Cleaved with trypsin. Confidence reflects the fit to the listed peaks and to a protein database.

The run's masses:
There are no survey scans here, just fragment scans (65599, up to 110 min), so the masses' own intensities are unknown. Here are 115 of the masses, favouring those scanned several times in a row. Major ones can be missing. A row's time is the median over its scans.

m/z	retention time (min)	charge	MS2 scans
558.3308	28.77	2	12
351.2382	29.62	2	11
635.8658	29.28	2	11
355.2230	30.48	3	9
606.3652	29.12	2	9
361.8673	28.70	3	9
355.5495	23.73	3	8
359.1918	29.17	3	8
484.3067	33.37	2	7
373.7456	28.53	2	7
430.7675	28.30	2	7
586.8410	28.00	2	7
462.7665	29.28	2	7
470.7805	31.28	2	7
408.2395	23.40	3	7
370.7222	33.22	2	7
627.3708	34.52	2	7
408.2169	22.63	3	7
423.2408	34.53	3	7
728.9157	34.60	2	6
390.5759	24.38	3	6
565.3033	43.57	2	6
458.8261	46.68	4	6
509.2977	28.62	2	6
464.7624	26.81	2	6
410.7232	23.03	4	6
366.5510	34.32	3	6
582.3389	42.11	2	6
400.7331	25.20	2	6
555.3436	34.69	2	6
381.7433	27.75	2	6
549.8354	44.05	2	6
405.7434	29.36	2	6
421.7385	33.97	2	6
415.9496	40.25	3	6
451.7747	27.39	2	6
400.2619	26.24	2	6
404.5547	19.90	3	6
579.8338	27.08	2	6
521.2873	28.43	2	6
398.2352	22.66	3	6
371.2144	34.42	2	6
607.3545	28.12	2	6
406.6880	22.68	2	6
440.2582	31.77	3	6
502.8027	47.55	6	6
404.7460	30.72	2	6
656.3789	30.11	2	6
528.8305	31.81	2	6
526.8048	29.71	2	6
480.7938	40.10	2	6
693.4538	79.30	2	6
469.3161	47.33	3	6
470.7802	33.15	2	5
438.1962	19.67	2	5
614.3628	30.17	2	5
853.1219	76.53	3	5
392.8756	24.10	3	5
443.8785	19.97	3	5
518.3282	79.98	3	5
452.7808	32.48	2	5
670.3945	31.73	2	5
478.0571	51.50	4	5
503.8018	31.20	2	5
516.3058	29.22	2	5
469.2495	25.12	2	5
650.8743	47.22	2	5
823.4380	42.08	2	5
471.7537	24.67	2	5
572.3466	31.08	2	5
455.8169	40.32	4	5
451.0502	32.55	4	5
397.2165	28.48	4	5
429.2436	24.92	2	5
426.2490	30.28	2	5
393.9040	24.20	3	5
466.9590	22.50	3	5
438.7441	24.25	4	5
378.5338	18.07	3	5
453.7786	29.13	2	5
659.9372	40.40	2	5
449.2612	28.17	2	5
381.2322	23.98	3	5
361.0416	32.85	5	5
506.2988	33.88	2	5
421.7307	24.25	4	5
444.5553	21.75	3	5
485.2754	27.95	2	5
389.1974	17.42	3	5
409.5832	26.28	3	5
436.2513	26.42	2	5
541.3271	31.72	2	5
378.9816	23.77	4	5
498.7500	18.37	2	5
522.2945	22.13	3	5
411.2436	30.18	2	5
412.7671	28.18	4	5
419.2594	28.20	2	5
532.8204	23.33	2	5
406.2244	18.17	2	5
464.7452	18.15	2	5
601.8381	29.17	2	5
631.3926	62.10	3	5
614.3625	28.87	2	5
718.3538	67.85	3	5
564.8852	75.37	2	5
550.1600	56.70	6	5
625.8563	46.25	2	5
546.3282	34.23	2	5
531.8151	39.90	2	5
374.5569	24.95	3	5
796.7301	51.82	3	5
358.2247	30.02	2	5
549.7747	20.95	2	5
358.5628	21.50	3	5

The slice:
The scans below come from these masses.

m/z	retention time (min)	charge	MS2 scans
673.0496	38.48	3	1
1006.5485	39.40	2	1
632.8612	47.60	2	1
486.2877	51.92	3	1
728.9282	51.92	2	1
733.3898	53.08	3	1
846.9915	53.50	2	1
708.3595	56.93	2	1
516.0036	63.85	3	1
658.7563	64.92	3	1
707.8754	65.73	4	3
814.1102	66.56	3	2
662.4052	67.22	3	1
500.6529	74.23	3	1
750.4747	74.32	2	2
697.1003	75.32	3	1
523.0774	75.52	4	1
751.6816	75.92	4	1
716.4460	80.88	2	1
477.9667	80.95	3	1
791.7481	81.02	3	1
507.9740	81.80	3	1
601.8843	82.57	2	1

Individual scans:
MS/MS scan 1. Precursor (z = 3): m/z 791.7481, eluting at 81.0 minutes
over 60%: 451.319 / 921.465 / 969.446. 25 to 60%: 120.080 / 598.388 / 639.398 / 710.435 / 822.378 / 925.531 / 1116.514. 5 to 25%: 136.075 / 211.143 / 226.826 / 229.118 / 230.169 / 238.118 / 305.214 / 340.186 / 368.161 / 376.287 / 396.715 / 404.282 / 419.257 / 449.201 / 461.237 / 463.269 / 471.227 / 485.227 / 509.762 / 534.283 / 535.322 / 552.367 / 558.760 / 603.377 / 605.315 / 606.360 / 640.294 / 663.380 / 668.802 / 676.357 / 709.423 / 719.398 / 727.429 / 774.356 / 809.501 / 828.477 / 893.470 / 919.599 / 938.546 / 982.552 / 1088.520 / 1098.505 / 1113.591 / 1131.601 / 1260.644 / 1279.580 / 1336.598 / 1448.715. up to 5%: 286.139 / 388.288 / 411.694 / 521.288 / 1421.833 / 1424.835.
Top candidate: [+304.2071]-VMAGEEPLEMGPTEFK[+304.2071], probability 99%
Peaks accounted for:
120.080: imm. F
211.143: internal-PL
305.214: whole tag
340.186: internal-EPL
376.287: a1
404.282: b1
451.319: y1
463.269: y5^2
471.227: internal-PLEM
535.322: b2
598.388: y2
606.360: b3
663.380: b4
709.423: y3-18
727.429: y3
828.477: y4
893.470: a6
921.465: b6
925.531: y5
982.552: y6
1113.591: y7
1131.601: b8
1260.644: b9
1448.715: b11

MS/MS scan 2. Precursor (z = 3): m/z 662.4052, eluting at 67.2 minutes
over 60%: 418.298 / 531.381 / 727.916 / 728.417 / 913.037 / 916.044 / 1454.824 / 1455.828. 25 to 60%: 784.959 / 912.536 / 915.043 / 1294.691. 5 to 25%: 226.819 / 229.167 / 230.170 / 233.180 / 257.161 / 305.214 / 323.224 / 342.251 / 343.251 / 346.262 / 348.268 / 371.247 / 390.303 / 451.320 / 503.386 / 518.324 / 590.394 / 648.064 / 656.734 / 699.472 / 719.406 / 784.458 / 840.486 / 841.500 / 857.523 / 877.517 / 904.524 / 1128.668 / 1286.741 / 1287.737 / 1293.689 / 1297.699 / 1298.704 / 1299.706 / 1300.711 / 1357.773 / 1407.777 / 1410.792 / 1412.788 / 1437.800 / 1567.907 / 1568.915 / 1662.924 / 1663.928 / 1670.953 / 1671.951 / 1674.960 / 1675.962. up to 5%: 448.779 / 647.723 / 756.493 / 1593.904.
Top candidate: [+304.2071]-LIPAGTGLTSYK[+304.2071]R, probability 99%
Peaks accounted for:
305.214: whole tag
390.303: a1
418.298: b1
503.386: a2
531.381: b2
590.394: y2-17
656.734: prec-17^3
699.472: b4
719.406: y11-17^2
727.916: y11^2
728.417: y11^2 isotope
756.493: b5
784.458: y12^2
784.959: y12^2 isotope
840.486: y4-17
857.523: y4
1128.668: y7
1286.741: y9
1287.737: y9 isotope
1357.773: y10
1437.800: y11-17
1454.824: y11
1455.828: y11 isotope
1567.907: y12
1568.915: y12 isotope

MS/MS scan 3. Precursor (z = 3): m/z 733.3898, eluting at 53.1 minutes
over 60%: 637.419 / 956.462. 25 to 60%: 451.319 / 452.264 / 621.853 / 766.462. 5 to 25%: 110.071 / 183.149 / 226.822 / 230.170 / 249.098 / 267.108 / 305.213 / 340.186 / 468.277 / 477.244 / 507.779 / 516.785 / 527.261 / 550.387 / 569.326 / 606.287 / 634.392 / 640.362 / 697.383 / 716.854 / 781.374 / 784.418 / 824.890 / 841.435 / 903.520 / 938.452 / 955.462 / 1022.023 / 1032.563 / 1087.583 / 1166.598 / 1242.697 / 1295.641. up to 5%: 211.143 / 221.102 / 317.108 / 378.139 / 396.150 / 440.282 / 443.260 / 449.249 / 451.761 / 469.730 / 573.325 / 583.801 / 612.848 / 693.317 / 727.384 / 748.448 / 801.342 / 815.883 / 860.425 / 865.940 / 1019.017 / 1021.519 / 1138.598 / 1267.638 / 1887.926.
Top candidate: [+304.2071]-YTAGSGDPLEHESVK[+304.2071], probability 99%
Peaks accounted for:
110.071: imm. H
183.149: internal-PL-28
211.143: internal-PL
249.098: internal-EH-18
267.108: internal-EH
305.213: whole tag
317.108: internal-GSGD
340.186: internal-PLE
378.139: internal-EHE-18
396.150: internal-EHE
440.282: a1
443.260: y5-18^2
451.319: y1
452.264: y5^2
468.277: b1
477.244: internal-PLEH
507.779: y6-18^2
516.785: y6^2
550.387: y2
569.326: b2
573.325: y7^2
606.287: internal-PLEHE
612.848: y8-18^2
621.853: y8^2
637.419: y3
640.362: b3
693.317: internal-PLEHES
697.383: b4
716.854: b11^2
727.384: prec-18^3
748.448: y4-18
766.462: y4
781.374: b12^2
784.418: b5
815.883: b13-18^2
824.890: b13^2
841.435: b6
865.940: y14^2
903.520: y5
938.452: b7-18
956.462: b7
1032.563: y6
1138.598: a9
1166.598: b9
1242.697: y8
1295.641: b10

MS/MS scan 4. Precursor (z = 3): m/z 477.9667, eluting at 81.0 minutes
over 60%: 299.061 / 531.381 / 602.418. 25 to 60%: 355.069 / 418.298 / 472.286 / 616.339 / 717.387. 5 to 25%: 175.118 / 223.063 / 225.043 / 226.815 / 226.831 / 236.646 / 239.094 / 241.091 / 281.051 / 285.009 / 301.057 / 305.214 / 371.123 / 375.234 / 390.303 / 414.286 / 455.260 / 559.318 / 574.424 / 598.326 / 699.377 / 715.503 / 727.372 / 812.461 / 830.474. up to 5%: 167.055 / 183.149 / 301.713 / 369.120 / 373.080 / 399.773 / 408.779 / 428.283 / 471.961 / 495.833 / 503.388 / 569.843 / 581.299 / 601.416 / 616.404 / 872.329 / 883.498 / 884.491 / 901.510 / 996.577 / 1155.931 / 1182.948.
Top candidate: [+304.2071]-ILALTGSPLSR, probability 99%
Peaks accounted for:
175.118: y1
236.646: y4^2
305.214: whole tag
375.234: y3
390.303: a1
418.298: b1
455.260: y4-17
471.961: prec-18^3
472.286: y4
503.388: a2
531.381: b2
559.318: y5
574.424: a3
598.326: y6-18
602.418: b3
616.339: y6
699.377: y7-18
715.503: b4
717.387: y7
812.461: y8-18
830.474: y8
883.498: y9-18
901.510: y9
996.577: y10-18

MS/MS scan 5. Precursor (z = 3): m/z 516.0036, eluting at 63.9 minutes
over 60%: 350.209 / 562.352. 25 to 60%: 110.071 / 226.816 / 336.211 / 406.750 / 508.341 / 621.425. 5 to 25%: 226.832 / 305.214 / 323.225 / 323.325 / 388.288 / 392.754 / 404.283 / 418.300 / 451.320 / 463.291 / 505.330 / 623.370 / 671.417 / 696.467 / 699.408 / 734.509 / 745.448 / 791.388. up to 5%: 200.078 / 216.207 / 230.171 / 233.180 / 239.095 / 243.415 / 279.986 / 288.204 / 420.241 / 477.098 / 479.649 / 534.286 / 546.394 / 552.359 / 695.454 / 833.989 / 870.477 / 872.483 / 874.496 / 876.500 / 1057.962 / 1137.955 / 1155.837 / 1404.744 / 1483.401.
Top candidate: [+304.2071]-VTGHLLIGK[+304.2071], probability 99%
Peaks accounted for:
110.071: imm. H
305.214: whole tag
350.209: b4^2
404.283: b1
406.750: b5^2
451.320: y1
463.291: b6^2
505.330: b2
508.341: y2
562.352: b3
621.425: y3
671.417: a4
699.408: b4
734.509: y4

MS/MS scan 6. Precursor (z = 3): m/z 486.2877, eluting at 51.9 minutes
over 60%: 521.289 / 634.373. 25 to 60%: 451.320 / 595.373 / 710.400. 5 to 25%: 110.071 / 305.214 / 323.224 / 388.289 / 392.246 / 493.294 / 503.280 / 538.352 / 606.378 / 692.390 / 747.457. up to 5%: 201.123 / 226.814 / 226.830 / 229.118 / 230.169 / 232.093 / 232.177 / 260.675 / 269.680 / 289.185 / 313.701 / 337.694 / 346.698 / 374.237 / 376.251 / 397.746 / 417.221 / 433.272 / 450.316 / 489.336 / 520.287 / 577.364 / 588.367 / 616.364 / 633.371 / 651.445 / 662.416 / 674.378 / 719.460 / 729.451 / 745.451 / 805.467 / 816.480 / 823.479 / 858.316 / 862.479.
Top candidate: [+304.2071]-SEIIDGSK[+304.2071], probability 99%
Peaks accounted for:
201.123: internal-ID-28
229.118: internal-ID
260.675: y2-18^2
269.680: y2^2
289.185: y3-18^2
305.214: whole tag
346.698: y4-18^2
392.246: b1
451.320: y1
493.294: a2
503.280: b2-18
521.289: b2
538.352: y2
577.364: y3-18
595.373: y3
606.378: a3
616.364: b3-18
634.373: b3
692.390: y4-18
710.400: y4
719.460: a4
729.451: b4-18
747.457: b4
805.467: y5-18
823.479: y5
862.479: b5

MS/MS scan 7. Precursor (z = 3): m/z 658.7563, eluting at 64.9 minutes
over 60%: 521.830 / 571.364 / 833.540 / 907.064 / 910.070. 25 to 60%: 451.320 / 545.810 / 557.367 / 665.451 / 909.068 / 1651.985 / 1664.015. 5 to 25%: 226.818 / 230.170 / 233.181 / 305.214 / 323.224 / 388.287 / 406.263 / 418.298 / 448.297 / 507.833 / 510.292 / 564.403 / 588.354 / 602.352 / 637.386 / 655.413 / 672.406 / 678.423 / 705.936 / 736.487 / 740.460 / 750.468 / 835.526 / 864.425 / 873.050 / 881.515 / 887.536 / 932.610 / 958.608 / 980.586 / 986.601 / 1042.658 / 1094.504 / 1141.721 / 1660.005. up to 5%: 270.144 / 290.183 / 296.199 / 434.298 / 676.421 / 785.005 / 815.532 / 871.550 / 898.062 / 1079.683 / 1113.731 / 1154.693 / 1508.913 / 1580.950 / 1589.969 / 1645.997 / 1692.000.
Top candidate: [+304.2071]-TGK[+304.2071]FVPATLK[+304.2071], probability 99%
Peaks accounted for:
270.144: internal-PAT
305.214: whole tag
406.263: b1
434.298: y1-17
448.297: b3^2
451.320: y1
521.830: b4^2
564.403: y2
571.364: b5^2
655.413: b7^2
665.451: y3
705.936: b8^2
736.487: y4
785.005: y9^2
815.532: y5-18
833.540: y5
932.610: y6
1042.658: b4
1079.683: y7
1113.731: a5
1141.721: b5

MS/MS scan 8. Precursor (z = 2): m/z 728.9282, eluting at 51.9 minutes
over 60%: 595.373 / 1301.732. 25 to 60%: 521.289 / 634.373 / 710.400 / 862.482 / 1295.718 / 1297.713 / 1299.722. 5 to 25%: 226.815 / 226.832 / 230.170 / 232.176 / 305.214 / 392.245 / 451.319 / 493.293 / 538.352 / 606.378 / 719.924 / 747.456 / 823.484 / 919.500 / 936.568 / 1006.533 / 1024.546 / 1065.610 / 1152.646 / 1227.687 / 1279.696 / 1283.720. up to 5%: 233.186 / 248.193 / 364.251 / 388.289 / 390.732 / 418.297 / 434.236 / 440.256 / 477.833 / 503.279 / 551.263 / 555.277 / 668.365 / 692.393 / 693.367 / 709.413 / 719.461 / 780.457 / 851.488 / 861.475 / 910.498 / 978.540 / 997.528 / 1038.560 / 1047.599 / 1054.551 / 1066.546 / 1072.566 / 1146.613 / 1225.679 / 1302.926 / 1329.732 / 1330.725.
The same neutral mass as scan 6, at another charge and at about the same time. The peaks in common include scan 6's b3, b4, b5, y1, y2, y3, y4 and y5.
Top candidate: [+304.2071]-SEIIDGSK[+304.2071], probability 99%
Peaks accounted for:
305.214: whole tag
364.251: a1
392.245: b1
451.319: y1
493.293: a2
503.279: b2-18
521.289: b2
538.352: y2
595.373: y3
606.378: a3
634.373: b3
692.393: y4-18
693.367: y4-17
710.400: y4
719.461: a4
719.924: prec-18^2
747.456: b4
823.484: y5
862.482: b5
919.500: b6
936.568: y6
978.540: a7
1006.533: b7
1047.599: y7-18
1065.610: y7

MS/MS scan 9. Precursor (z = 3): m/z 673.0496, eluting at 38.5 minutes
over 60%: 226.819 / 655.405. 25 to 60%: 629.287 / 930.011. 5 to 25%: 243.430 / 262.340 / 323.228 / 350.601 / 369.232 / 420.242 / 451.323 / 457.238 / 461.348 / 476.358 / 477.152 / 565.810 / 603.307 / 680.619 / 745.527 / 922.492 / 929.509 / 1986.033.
Top candidate: no reliable match

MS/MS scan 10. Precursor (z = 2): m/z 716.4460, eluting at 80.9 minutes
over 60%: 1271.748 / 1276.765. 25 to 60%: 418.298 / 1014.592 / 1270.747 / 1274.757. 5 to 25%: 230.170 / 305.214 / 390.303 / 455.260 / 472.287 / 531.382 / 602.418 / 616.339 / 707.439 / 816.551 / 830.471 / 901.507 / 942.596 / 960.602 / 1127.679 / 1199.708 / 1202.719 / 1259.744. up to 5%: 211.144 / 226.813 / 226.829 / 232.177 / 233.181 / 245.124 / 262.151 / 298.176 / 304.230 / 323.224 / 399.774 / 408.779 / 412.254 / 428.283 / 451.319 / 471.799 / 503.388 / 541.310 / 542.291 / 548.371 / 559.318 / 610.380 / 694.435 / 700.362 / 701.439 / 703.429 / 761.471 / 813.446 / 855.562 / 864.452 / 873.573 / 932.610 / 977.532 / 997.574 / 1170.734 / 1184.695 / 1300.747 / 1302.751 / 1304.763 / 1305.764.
Same neutral mass as scan 4, at another charge and at about the same time. Recurring here: scan 4's b1, b2, b3, y4, y5, y6, y8 and y9.
Top candidate: [+304.2071]-ILALTGSPLSR, probability 99%
Peaks accounted for:
245.124: y2-17
262.151: y2
298.176: internal-SPL
305.214: whole tag
390.303: a1
418.298: b1
455.260: y4-17
472.287: y4
503.388: a2
531.382: b2
541.310: y5-18
542.291: y5-17
559.318: y5
602.418: b3
616.339: y6
700.362: y7-17
707.439: prec-18^2
813.446: y8-17
816.551: b5
830.471: y8
855.562: b6-18
873.573: b6
901.507: y9
932.610: a7
942.596: b7-18
960.602: b7
997.574: y10-17
1014.592: y10
1170.734: b9

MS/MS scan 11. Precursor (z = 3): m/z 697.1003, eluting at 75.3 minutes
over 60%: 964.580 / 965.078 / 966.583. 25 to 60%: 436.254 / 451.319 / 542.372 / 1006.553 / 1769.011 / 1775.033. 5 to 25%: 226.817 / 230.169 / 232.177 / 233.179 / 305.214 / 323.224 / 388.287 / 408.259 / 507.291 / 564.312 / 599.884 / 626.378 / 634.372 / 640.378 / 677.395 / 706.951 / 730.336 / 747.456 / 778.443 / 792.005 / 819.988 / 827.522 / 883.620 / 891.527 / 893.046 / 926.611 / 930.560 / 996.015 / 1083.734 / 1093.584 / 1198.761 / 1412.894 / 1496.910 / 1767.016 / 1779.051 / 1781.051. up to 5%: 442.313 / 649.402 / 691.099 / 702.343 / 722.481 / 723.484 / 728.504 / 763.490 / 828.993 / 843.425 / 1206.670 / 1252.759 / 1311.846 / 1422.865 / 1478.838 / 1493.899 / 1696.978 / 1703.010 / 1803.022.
Top candidate: [+304.2071]-MAGLTLDSLK[+304.2071]K[+304.2071], probability 99%
Peaks accounted for:
305.214: whole tag
408.259: a1
436.254: b1
442.313: y2^2
451.319: y1
507.291: b2
542.372: y4^2
564.312: b3
599.884: y5^2
649.402: a4
677.395: b4
691.099: prec-18^3
706.951: y7^2
763.490: y8^2
778.443: b5
792.005: y9^2
819.988: b10^2
827.522: y10^2
883.620: y2
891.527: b6
1006.553: b7
1083.734: y4
1093.584: b8
1198.761: y5
1206.670: b9
1311.846: y6
1412.894: y7

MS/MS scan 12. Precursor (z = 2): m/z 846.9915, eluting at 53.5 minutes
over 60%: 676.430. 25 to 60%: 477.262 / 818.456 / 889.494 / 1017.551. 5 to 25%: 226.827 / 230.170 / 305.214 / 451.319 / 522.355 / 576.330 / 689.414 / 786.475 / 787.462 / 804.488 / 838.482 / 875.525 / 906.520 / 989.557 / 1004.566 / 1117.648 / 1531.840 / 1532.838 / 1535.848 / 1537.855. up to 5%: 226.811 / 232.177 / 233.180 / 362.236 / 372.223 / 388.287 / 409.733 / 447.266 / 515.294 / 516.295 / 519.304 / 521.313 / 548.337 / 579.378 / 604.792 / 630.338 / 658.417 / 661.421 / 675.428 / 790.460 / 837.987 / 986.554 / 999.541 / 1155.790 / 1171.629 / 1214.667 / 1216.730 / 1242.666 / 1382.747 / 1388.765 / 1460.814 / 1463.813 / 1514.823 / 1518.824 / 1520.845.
Top candidate: [+304.2071]-GDVLEAQPGAK[+304.2071], probability 90%
Peaks accounted for:
305.214: whole tag
362.236: b1
451.319: y1
477.262: b2
522.355: y2
548.337: a3
576.330: b3
579.378: y3
658.417: y4-18
661.421: a4
676.430: y4
689.414: b4
787.462: y5-17
790.460: a5
804.488: y5
818.456: b5
837.987: prec-18^2
838.482: prec-17^2
875.525: y6
889.494: b6
986.554: y7-18
989.557: a7
999.541: b7-18
1004.566: y7
1017.551: b7
1117.648: y8
1171.629: b9
1214.667: a10
1216.730: y9
1242.666: b10

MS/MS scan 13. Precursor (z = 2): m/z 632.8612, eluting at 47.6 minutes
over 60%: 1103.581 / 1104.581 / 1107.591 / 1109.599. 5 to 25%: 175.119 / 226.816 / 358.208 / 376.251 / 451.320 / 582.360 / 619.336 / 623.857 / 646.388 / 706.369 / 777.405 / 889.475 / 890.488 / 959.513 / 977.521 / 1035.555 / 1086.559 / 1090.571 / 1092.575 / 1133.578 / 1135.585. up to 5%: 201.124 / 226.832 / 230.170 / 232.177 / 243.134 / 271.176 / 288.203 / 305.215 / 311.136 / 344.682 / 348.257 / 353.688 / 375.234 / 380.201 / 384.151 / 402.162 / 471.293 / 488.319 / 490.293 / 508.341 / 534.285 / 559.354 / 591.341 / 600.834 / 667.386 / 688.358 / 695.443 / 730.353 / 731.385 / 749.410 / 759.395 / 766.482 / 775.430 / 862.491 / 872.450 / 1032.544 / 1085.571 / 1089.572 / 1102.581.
Top candidate: [+304.2071]-ANESAISLR, probability 99%
Peaks accounted for:
175.119: y1
271.176: y2-17
288.203: y2
305.215: whole tag
348.257: a1
358.208: y3-17
375.234: y3
376.251: b1
402.162: internal-NESA
471.293: y4-17
488.319: y4
490.293: b2
559.354: y5
591.341: a3
619.336: b3
623.857: prec-18^2
646.388: y6
688.358: b4-18
706.369: b4
749.410: a5
759.395: b5-18
775.430: y7
777.405: b5
862.491: a6
872.450: y8-17
889.475: y8
890.488: b6
959.513: b7-18
977.521: b7

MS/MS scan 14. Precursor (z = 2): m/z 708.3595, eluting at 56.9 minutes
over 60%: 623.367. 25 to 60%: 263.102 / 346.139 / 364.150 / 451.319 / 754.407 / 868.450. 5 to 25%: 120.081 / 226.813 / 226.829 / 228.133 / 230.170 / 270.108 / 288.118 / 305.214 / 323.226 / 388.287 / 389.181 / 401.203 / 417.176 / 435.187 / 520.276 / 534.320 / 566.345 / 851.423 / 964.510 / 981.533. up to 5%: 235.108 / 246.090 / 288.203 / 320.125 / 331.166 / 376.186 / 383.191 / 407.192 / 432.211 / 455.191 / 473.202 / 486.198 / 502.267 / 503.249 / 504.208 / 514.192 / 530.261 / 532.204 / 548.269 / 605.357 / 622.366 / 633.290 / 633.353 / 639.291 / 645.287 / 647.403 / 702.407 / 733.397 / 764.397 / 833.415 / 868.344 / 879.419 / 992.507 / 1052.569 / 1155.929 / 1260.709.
Top candidate: FDTALNMGDK[+304.2071], probability 99%
Peaks accounted for:
120.081: imm. F
228.133: internal-LN
235.108: a2
246.090: internal-NM
263.102: b2
270.108: internal-DTA-18
288.118: internal-DTA
305.214: whole tag
346.139: b3-18
364.150: b3
401.203: internal-DTAL
407.192: a4
417.176: b4-18
435.187: b4
451.319: y1
520.276: a5
530.261: b5-18
548.269: b5
566.345: y2
605.357: y3-18
623.367: y3
645.287: b6-17
754.407: y4
851.423: y5-17
868.450: y5
964.510: y6-17
981.533: y6
1052.569: y7

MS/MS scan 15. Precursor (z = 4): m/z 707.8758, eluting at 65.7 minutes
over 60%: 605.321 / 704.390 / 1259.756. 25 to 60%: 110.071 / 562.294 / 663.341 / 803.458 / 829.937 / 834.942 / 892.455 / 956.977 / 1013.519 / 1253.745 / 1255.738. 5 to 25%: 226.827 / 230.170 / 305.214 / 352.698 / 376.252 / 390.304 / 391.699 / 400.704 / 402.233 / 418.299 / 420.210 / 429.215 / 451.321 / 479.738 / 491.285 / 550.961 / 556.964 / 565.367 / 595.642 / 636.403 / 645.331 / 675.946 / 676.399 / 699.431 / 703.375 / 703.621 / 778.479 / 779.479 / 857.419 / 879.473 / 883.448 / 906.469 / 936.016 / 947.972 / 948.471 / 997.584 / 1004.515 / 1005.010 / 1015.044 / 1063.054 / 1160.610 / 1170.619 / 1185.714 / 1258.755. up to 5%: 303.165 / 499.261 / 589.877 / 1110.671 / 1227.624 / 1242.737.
Top candidate: [+304.2071]-ADNVVLEN[+0.9840]GGRLDVLTGHTATNTR, probability 99%
Peaks accounted for:
110.071: imm. H
305.214: whole tag
376.252: b1
391.699: y7-18^2
400.704: y7^2
420.210: y8-18^2
429.215: y8^2
479.738: y9^2
556.964: y16^3
562.294: y5
605.321: b3
645.331: y6-18
663.341: y6
676.399: a4
703.375: prec-18^4
703.621: prec-17^4
704.390: b4
803.458: b5
829.937: b13^2
834.942: y16^2
857.419: y8
879.473: b14^2
883.448: y17-18^2
892.455: y17^2
936.016: b15^2
947.972: y18-18^2
948.471: y18-17^2
956.977: y18^2
1004.515: y19-18^2
1005.010: y19-17^2
1013.519: y19^2
1015.044: b17^2
1063.054: y20^2
1160.610: b8
1170.619: y11

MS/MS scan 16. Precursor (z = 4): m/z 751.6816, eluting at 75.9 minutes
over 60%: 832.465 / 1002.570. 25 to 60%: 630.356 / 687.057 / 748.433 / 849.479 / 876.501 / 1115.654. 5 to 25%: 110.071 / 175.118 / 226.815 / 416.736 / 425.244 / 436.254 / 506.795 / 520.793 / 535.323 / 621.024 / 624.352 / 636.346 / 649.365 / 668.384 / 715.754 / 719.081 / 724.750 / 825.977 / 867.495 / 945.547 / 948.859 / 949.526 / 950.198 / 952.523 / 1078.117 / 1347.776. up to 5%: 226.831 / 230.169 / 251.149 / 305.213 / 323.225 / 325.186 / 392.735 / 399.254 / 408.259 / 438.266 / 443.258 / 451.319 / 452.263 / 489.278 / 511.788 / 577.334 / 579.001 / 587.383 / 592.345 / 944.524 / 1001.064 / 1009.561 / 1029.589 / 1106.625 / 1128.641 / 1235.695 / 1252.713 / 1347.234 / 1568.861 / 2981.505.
Top candidate: [+304.2071]-MVGGVTPGK[+304.2071]GGTTHLGLPVFNTVR, probability 99%
Peaks accounted for:
110.071: imm. H
175.118: y1
251.149: internal-HL
305.213: whole tag
408.259: a1
416.736: y7^2
436.254: b1
489.278: y4
535.323: b2
587.383: internal-PGK[+304.2071]
592.345: b3
630.356: b14^3
636.346: y5
649.365: b4
668.384: y12-18^2
687.057: b16^3
719.081: y18^3
724.750: b17^3
748.433: b5
825.977: b12^2
832.465: y7
849.479: b6
867.495: b13-18^2
876.501: b13^2
945.547: y8
1002.570: y9
1029.589: y17^2
1078.117: y18^2
1115.654: y10
1128.641: y19^2
1235.695: y11-17
1252.713: y11
1568.861: y15

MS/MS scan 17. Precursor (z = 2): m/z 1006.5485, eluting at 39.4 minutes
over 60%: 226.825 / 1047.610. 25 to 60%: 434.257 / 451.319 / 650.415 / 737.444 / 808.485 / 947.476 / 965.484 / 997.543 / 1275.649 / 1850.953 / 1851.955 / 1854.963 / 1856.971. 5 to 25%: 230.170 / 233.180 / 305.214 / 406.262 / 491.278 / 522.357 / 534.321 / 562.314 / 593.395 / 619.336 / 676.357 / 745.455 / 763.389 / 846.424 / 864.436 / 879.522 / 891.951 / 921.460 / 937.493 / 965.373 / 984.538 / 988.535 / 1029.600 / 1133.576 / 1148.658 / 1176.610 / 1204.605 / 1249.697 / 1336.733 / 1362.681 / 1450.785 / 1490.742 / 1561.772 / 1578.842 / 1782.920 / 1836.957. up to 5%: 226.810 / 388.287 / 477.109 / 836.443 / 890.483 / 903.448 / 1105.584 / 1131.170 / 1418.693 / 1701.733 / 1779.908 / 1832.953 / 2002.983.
Top candidate: [+304.2071]-EGAGGSTTPAAASGAAK[+304.2071], probability 99%
Peaks accounted for:
305.214: whole tag
406.262: a1
434.257: b1
451.319: y1
491.278: b2
522.357: y2
534.321: a3
562.314: b3
593.395: y3
619.336: b4
650.415: y4
676.357: b5
737.444: y5
763.389: b6
808.485: y6
836.443: a7
846.424: b7-18
864.436: b7
879.522: y7
937.493: a8
947.476: b8-18
965.484: b8
997.543: prec-18^2
1029.600: y9-18
1047.610: y9
1105.584: a10
1133.576: b10
1148.658: y10
1176.610: a11
1204.605: b11
1249.697: y11
1275.649: b12
1336.733: y12
1362.681: b13
1450.785: y14
1490.742: b15
1561.772: b16
1578.842: y16

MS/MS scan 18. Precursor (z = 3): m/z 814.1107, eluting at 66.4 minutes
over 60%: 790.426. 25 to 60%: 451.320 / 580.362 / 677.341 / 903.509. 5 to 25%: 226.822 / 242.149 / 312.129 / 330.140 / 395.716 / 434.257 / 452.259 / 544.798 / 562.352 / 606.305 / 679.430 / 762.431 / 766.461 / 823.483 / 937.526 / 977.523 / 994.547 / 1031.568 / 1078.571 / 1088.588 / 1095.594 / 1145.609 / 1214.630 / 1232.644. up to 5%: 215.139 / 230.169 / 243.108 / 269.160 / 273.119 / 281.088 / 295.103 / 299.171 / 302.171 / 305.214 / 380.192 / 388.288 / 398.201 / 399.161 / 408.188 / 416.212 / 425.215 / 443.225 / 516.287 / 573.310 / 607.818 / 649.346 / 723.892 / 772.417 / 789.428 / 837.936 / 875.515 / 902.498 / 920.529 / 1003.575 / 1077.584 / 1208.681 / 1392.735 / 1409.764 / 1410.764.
Top candidate: [+304.2071]-EGDALLQGGSLTGNGSVEK[+304.2071], probability 99%
Peaks accounted for:
215.139: internal-LT
242.149: internal-LQ
243.108: internal-QGG
273.119: internal-TGN
299.171: internal-LQG
302.171: internal-SLT
305.214: whole tag
330.140: internal-QGGS
434.257: b1
451.320: y1
562.352: y2-18
580.362: y2
606.305: b3
649.346: a4
677.341: b4
679.430: y3
762.431: a5
766.461: y4
772.417: b5-18
790.426: b5
823.483: y5
875.515: a6
903.509: b6
937.526: y6
977.523: y7-17
994.547: y7
1003.575: a7
1031.568: b7
1077.584: y8-18
1078.571: y8-17
1088.588: b8
1095.594: y8
1145.609: b9
1208.681: y9
1214.630: b10-18
1232.644: b10
1392.735: y12-17
1409.764: y12
1410.764: y12 isotope

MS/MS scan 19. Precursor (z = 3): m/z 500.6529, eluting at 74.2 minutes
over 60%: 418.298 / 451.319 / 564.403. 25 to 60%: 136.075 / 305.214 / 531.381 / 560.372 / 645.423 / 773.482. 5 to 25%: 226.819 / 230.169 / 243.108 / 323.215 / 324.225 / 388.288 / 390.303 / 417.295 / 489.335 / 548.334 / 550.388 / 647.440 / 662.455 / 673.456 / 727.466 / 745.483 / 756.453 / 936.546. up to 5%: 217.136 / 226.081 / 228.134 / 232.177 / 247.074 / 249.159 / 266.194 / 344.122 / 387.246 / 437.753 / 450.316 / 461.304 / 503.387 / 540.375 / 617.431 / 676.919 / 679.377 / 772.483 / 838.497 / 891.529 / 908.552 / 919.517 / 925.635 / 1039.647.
Top candidate: [+304.2071]-LINQYLK[+304.2071], probability 99%
Peaks accounted for:
136.075: imm. Y
228.134: internal-IN
243.108: internal-NQ
305.214: whole tag
390.303: a1
418.298: b1
451.319: y1
503.387: a2
531.381: b2
564.403: y2
617.431: a3
645.423: b3
727.466: y3
745.483: a4
756.453: b4-17
773.482: b4
838.497: y4-17
908.552: a5
919.517: b5-17
936.546: b5

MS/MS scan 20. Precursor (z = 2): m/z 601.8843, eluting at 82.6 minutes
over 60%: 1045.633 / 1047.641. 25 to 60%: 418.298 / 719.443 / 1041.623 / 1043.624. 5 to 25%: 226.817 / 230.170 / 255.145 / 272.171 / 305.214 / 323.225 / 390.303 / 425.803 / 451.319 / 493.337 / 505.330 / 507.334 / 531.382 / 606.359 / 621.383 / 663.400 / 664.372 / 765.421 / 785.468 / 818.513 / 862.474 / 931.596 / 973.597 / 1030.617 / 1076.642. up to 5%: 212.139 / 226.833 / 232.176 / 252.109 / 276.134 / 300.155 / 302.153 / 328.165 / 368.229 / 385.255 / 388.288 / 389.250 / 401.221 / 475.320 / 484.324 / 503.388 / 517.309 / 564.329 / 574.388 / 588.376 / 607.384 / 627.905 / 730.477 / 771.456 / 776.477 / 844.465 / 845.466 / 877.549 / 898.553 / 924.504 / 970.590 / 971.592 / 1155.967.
Top candidate: [+304.2071]-IGMLVLPR, probability 99%
Peaks accounted for:
255.145: y2-17
272.171: y2
302.153: internal-GML
305.214: whole tag
368.229: y3-17
385.255: y3
390.303: a1
401.221: internal-GMLV
418.298: b1
475.320: b2
484.324: y4
606.359: b3
719.443: b4
785.468: y7
818.513: b5
931.596: b6
Looks chimeric with: [+304.2071]-IK[+304.2071]YPMLADPTFQLTR [z=4] - y3 389.250, y4 517.309, y5 664.372, y6 765.421, y7 862.474

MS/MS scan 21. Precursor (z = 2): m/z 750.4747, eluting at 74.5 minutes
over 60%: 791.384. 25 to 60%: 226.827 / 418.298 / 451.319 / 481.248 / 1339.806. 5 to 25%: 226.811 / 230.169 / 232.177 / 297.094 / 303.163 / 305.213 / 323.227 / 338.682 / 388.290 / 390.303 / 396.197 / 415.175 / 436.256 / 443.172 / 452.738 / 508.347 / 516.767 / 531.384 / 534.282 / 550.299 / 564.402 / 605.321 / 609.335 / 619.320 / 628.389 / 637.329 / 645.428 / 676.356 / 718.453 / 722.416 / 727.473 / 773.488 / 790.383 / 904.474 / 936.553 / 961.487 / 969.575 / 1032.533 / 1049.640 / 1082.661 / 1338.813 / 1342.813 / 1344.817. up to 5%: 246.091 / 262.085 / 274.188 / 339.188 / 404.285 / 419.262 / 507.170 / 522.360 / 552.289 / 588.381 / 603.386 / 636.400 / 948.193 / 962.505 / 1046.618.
Same neutral mass as scan 19, in a different charge state and at about the same time. Shared peaks include that scan's b1, b2, b3, b4, b5, y1, y2 and y3.
Top candidate: [+304.2071]-LINQYLK[+304.2071], probability 98%
Peaks accounted for:
390.303: a1
418.298: b1
451.319: y1
531.384: b2
564.402: y2
645.428: b3
727.473: y3
773.488: b4
936.553: b5
969.575: y5
1049.640: b6
1082.661: y6

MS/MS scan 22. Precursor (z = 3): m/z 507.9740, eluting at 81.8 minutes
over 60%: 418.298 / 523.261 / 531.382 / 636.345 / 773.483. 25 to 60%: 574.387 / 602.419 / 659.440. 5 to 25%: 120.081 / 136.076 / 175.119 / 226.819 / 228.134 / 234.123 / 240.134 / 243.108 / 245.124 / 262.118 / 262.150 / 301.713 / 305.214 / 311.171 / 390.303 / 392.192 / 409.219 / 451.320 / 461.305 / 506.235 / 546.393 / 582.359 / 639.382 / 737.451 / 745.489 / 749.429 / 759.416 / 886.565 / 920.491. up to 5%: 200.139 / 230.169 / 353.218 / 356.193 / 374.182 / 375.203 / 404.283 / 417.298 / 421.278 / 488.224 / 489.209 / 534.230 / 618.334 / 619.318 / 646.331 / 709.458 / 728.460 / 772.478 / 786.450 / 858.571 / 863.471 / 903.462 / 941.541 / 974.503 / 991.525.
Top candidate: [+304.2071]-IIAGNIINFSR, probability 99%
Peaks accounted for:
120.081: imm. F
175.119: y1
200.139: internal-NI-28
228.134: internal-NI
234.123: internal-NF-28
243.108: internal-AGN
245.124: y2-17
262.118: internal-NF
262.150: y2
305.214: whole tag
356.193: internal-IAGN
375.203: internal-INF
390.303: a1
392.192: y3-17
409.219: y3
418.298: b1
506.235: y4-17
523.261: y4
531.382: b2
602.419: b3
618.334: y5-18
619.318: y5-17
636.345: y5
659.440: b4
745.489: a5
749.429: y6
773.483: b5
858.571: a6
863.471: y7
886.565: b6
903.462: y8-17
920.491: y8
974.503: y9-17
991.525: y9

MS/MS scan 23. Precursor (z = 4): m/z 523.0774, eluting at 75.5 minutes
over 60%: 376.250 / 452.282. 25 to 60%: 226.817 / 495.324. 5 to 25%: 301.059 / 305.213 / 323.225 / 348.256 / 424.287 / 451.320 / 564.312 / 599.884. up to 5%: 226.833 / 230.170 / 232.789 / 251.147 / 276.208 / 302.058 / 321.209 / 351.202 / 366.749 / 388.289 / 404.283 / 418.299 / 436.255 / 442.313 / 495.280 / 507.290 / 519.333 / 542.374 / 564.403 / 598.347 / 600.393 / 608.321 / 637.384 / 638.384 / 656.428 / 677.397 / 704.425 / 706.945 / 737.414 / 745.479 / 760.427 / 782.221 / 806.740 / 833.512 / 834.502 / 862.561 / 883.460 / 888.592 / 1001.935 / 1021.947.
The same neutral mass as scan 11, in a different charge state and at about the same time. The peaks in common include scan 11's b2, b3, b4, y1, y2^2, y4^2, y5^2 and y7^2.
Top candidate: [+304.2071]-MAGLTLDSLK[+304.2071]K[+304.2071], probability 90%
Peaks accounted for:
305.213: whole tag
436.255: b1
442.313: y2^2
451.320: y1
507.290: b2
542.374: y4^2
564.312: b3
599.884: y5^2
656.428: y6^2
677.397: b4
706.945: y7^2
760.427: b5-18

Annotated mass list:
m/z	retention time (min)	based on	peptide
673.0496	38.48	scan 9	not assigned
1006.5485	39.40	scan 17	[+304.2071]-EGAGGSTTPAAASGAAK[+304.2071]
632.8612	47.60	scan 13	[+304.2071]-ANESAISLR
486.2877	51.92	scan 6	[+304.2071]-SEIIDGSK[+304.2071]
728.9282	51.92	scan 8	[+304.2071]-SEIIDGSK[+304.2071]
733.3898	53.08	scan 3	[+304.2071]-YTAGSGDPLEHESVK[+304.2071]
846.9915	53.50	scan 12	[+304.2071]-GDVLEAQPGAK[+304.2071]
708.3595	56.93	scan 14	FDTALNMGDK[+304.2071]
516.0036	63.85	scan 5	[+304.2071]-VTGHLLIGK[+304.2071]
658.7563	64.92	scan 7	[+304.2071]-TGK[+304.2071]FVPATLK[+304.2071]
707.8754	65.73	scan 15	[+304.2071]-ADNVVLEN[+0.9840]GGRLDVLTGHTATNTR
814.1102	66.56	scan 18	[+304.2071]-EGDALLQGGSLTGNGSVEK[+304.2071]
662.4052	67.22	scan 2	[+304.2071]-LIPAGTGLTSYK[+304.2071]R
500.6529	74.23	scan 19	[+304.2071]-LINQYLK[+304.2071]
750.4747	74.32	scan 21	[+304.2071]-LINQYLK[+304.2071]
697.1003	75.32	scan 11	[+304.2071]-MAGLTLDSLK[+304.2071]K[+304.2071]
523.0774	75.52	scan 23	[+304.2071]-MAGLTLDSLK[+304.2071]K[+304.2071]
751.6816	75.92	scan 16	[+304.2071]-MVGGVTPGK[+304.2071]GGTTHLGLPVFNTVR
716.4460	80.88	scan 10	[+304.2071]-ILALTGSPLSR
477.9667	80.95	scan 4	[+304.2071]-ILALTGSPLSR
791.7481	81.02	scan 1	[+304.2071]-VMAGEEPLEMGPTEFK[+304.2071]
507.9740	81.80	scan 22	[+304.2071]-IIAGNIINFSR
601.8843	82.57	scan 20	[+304.2071]-IGMLVLPR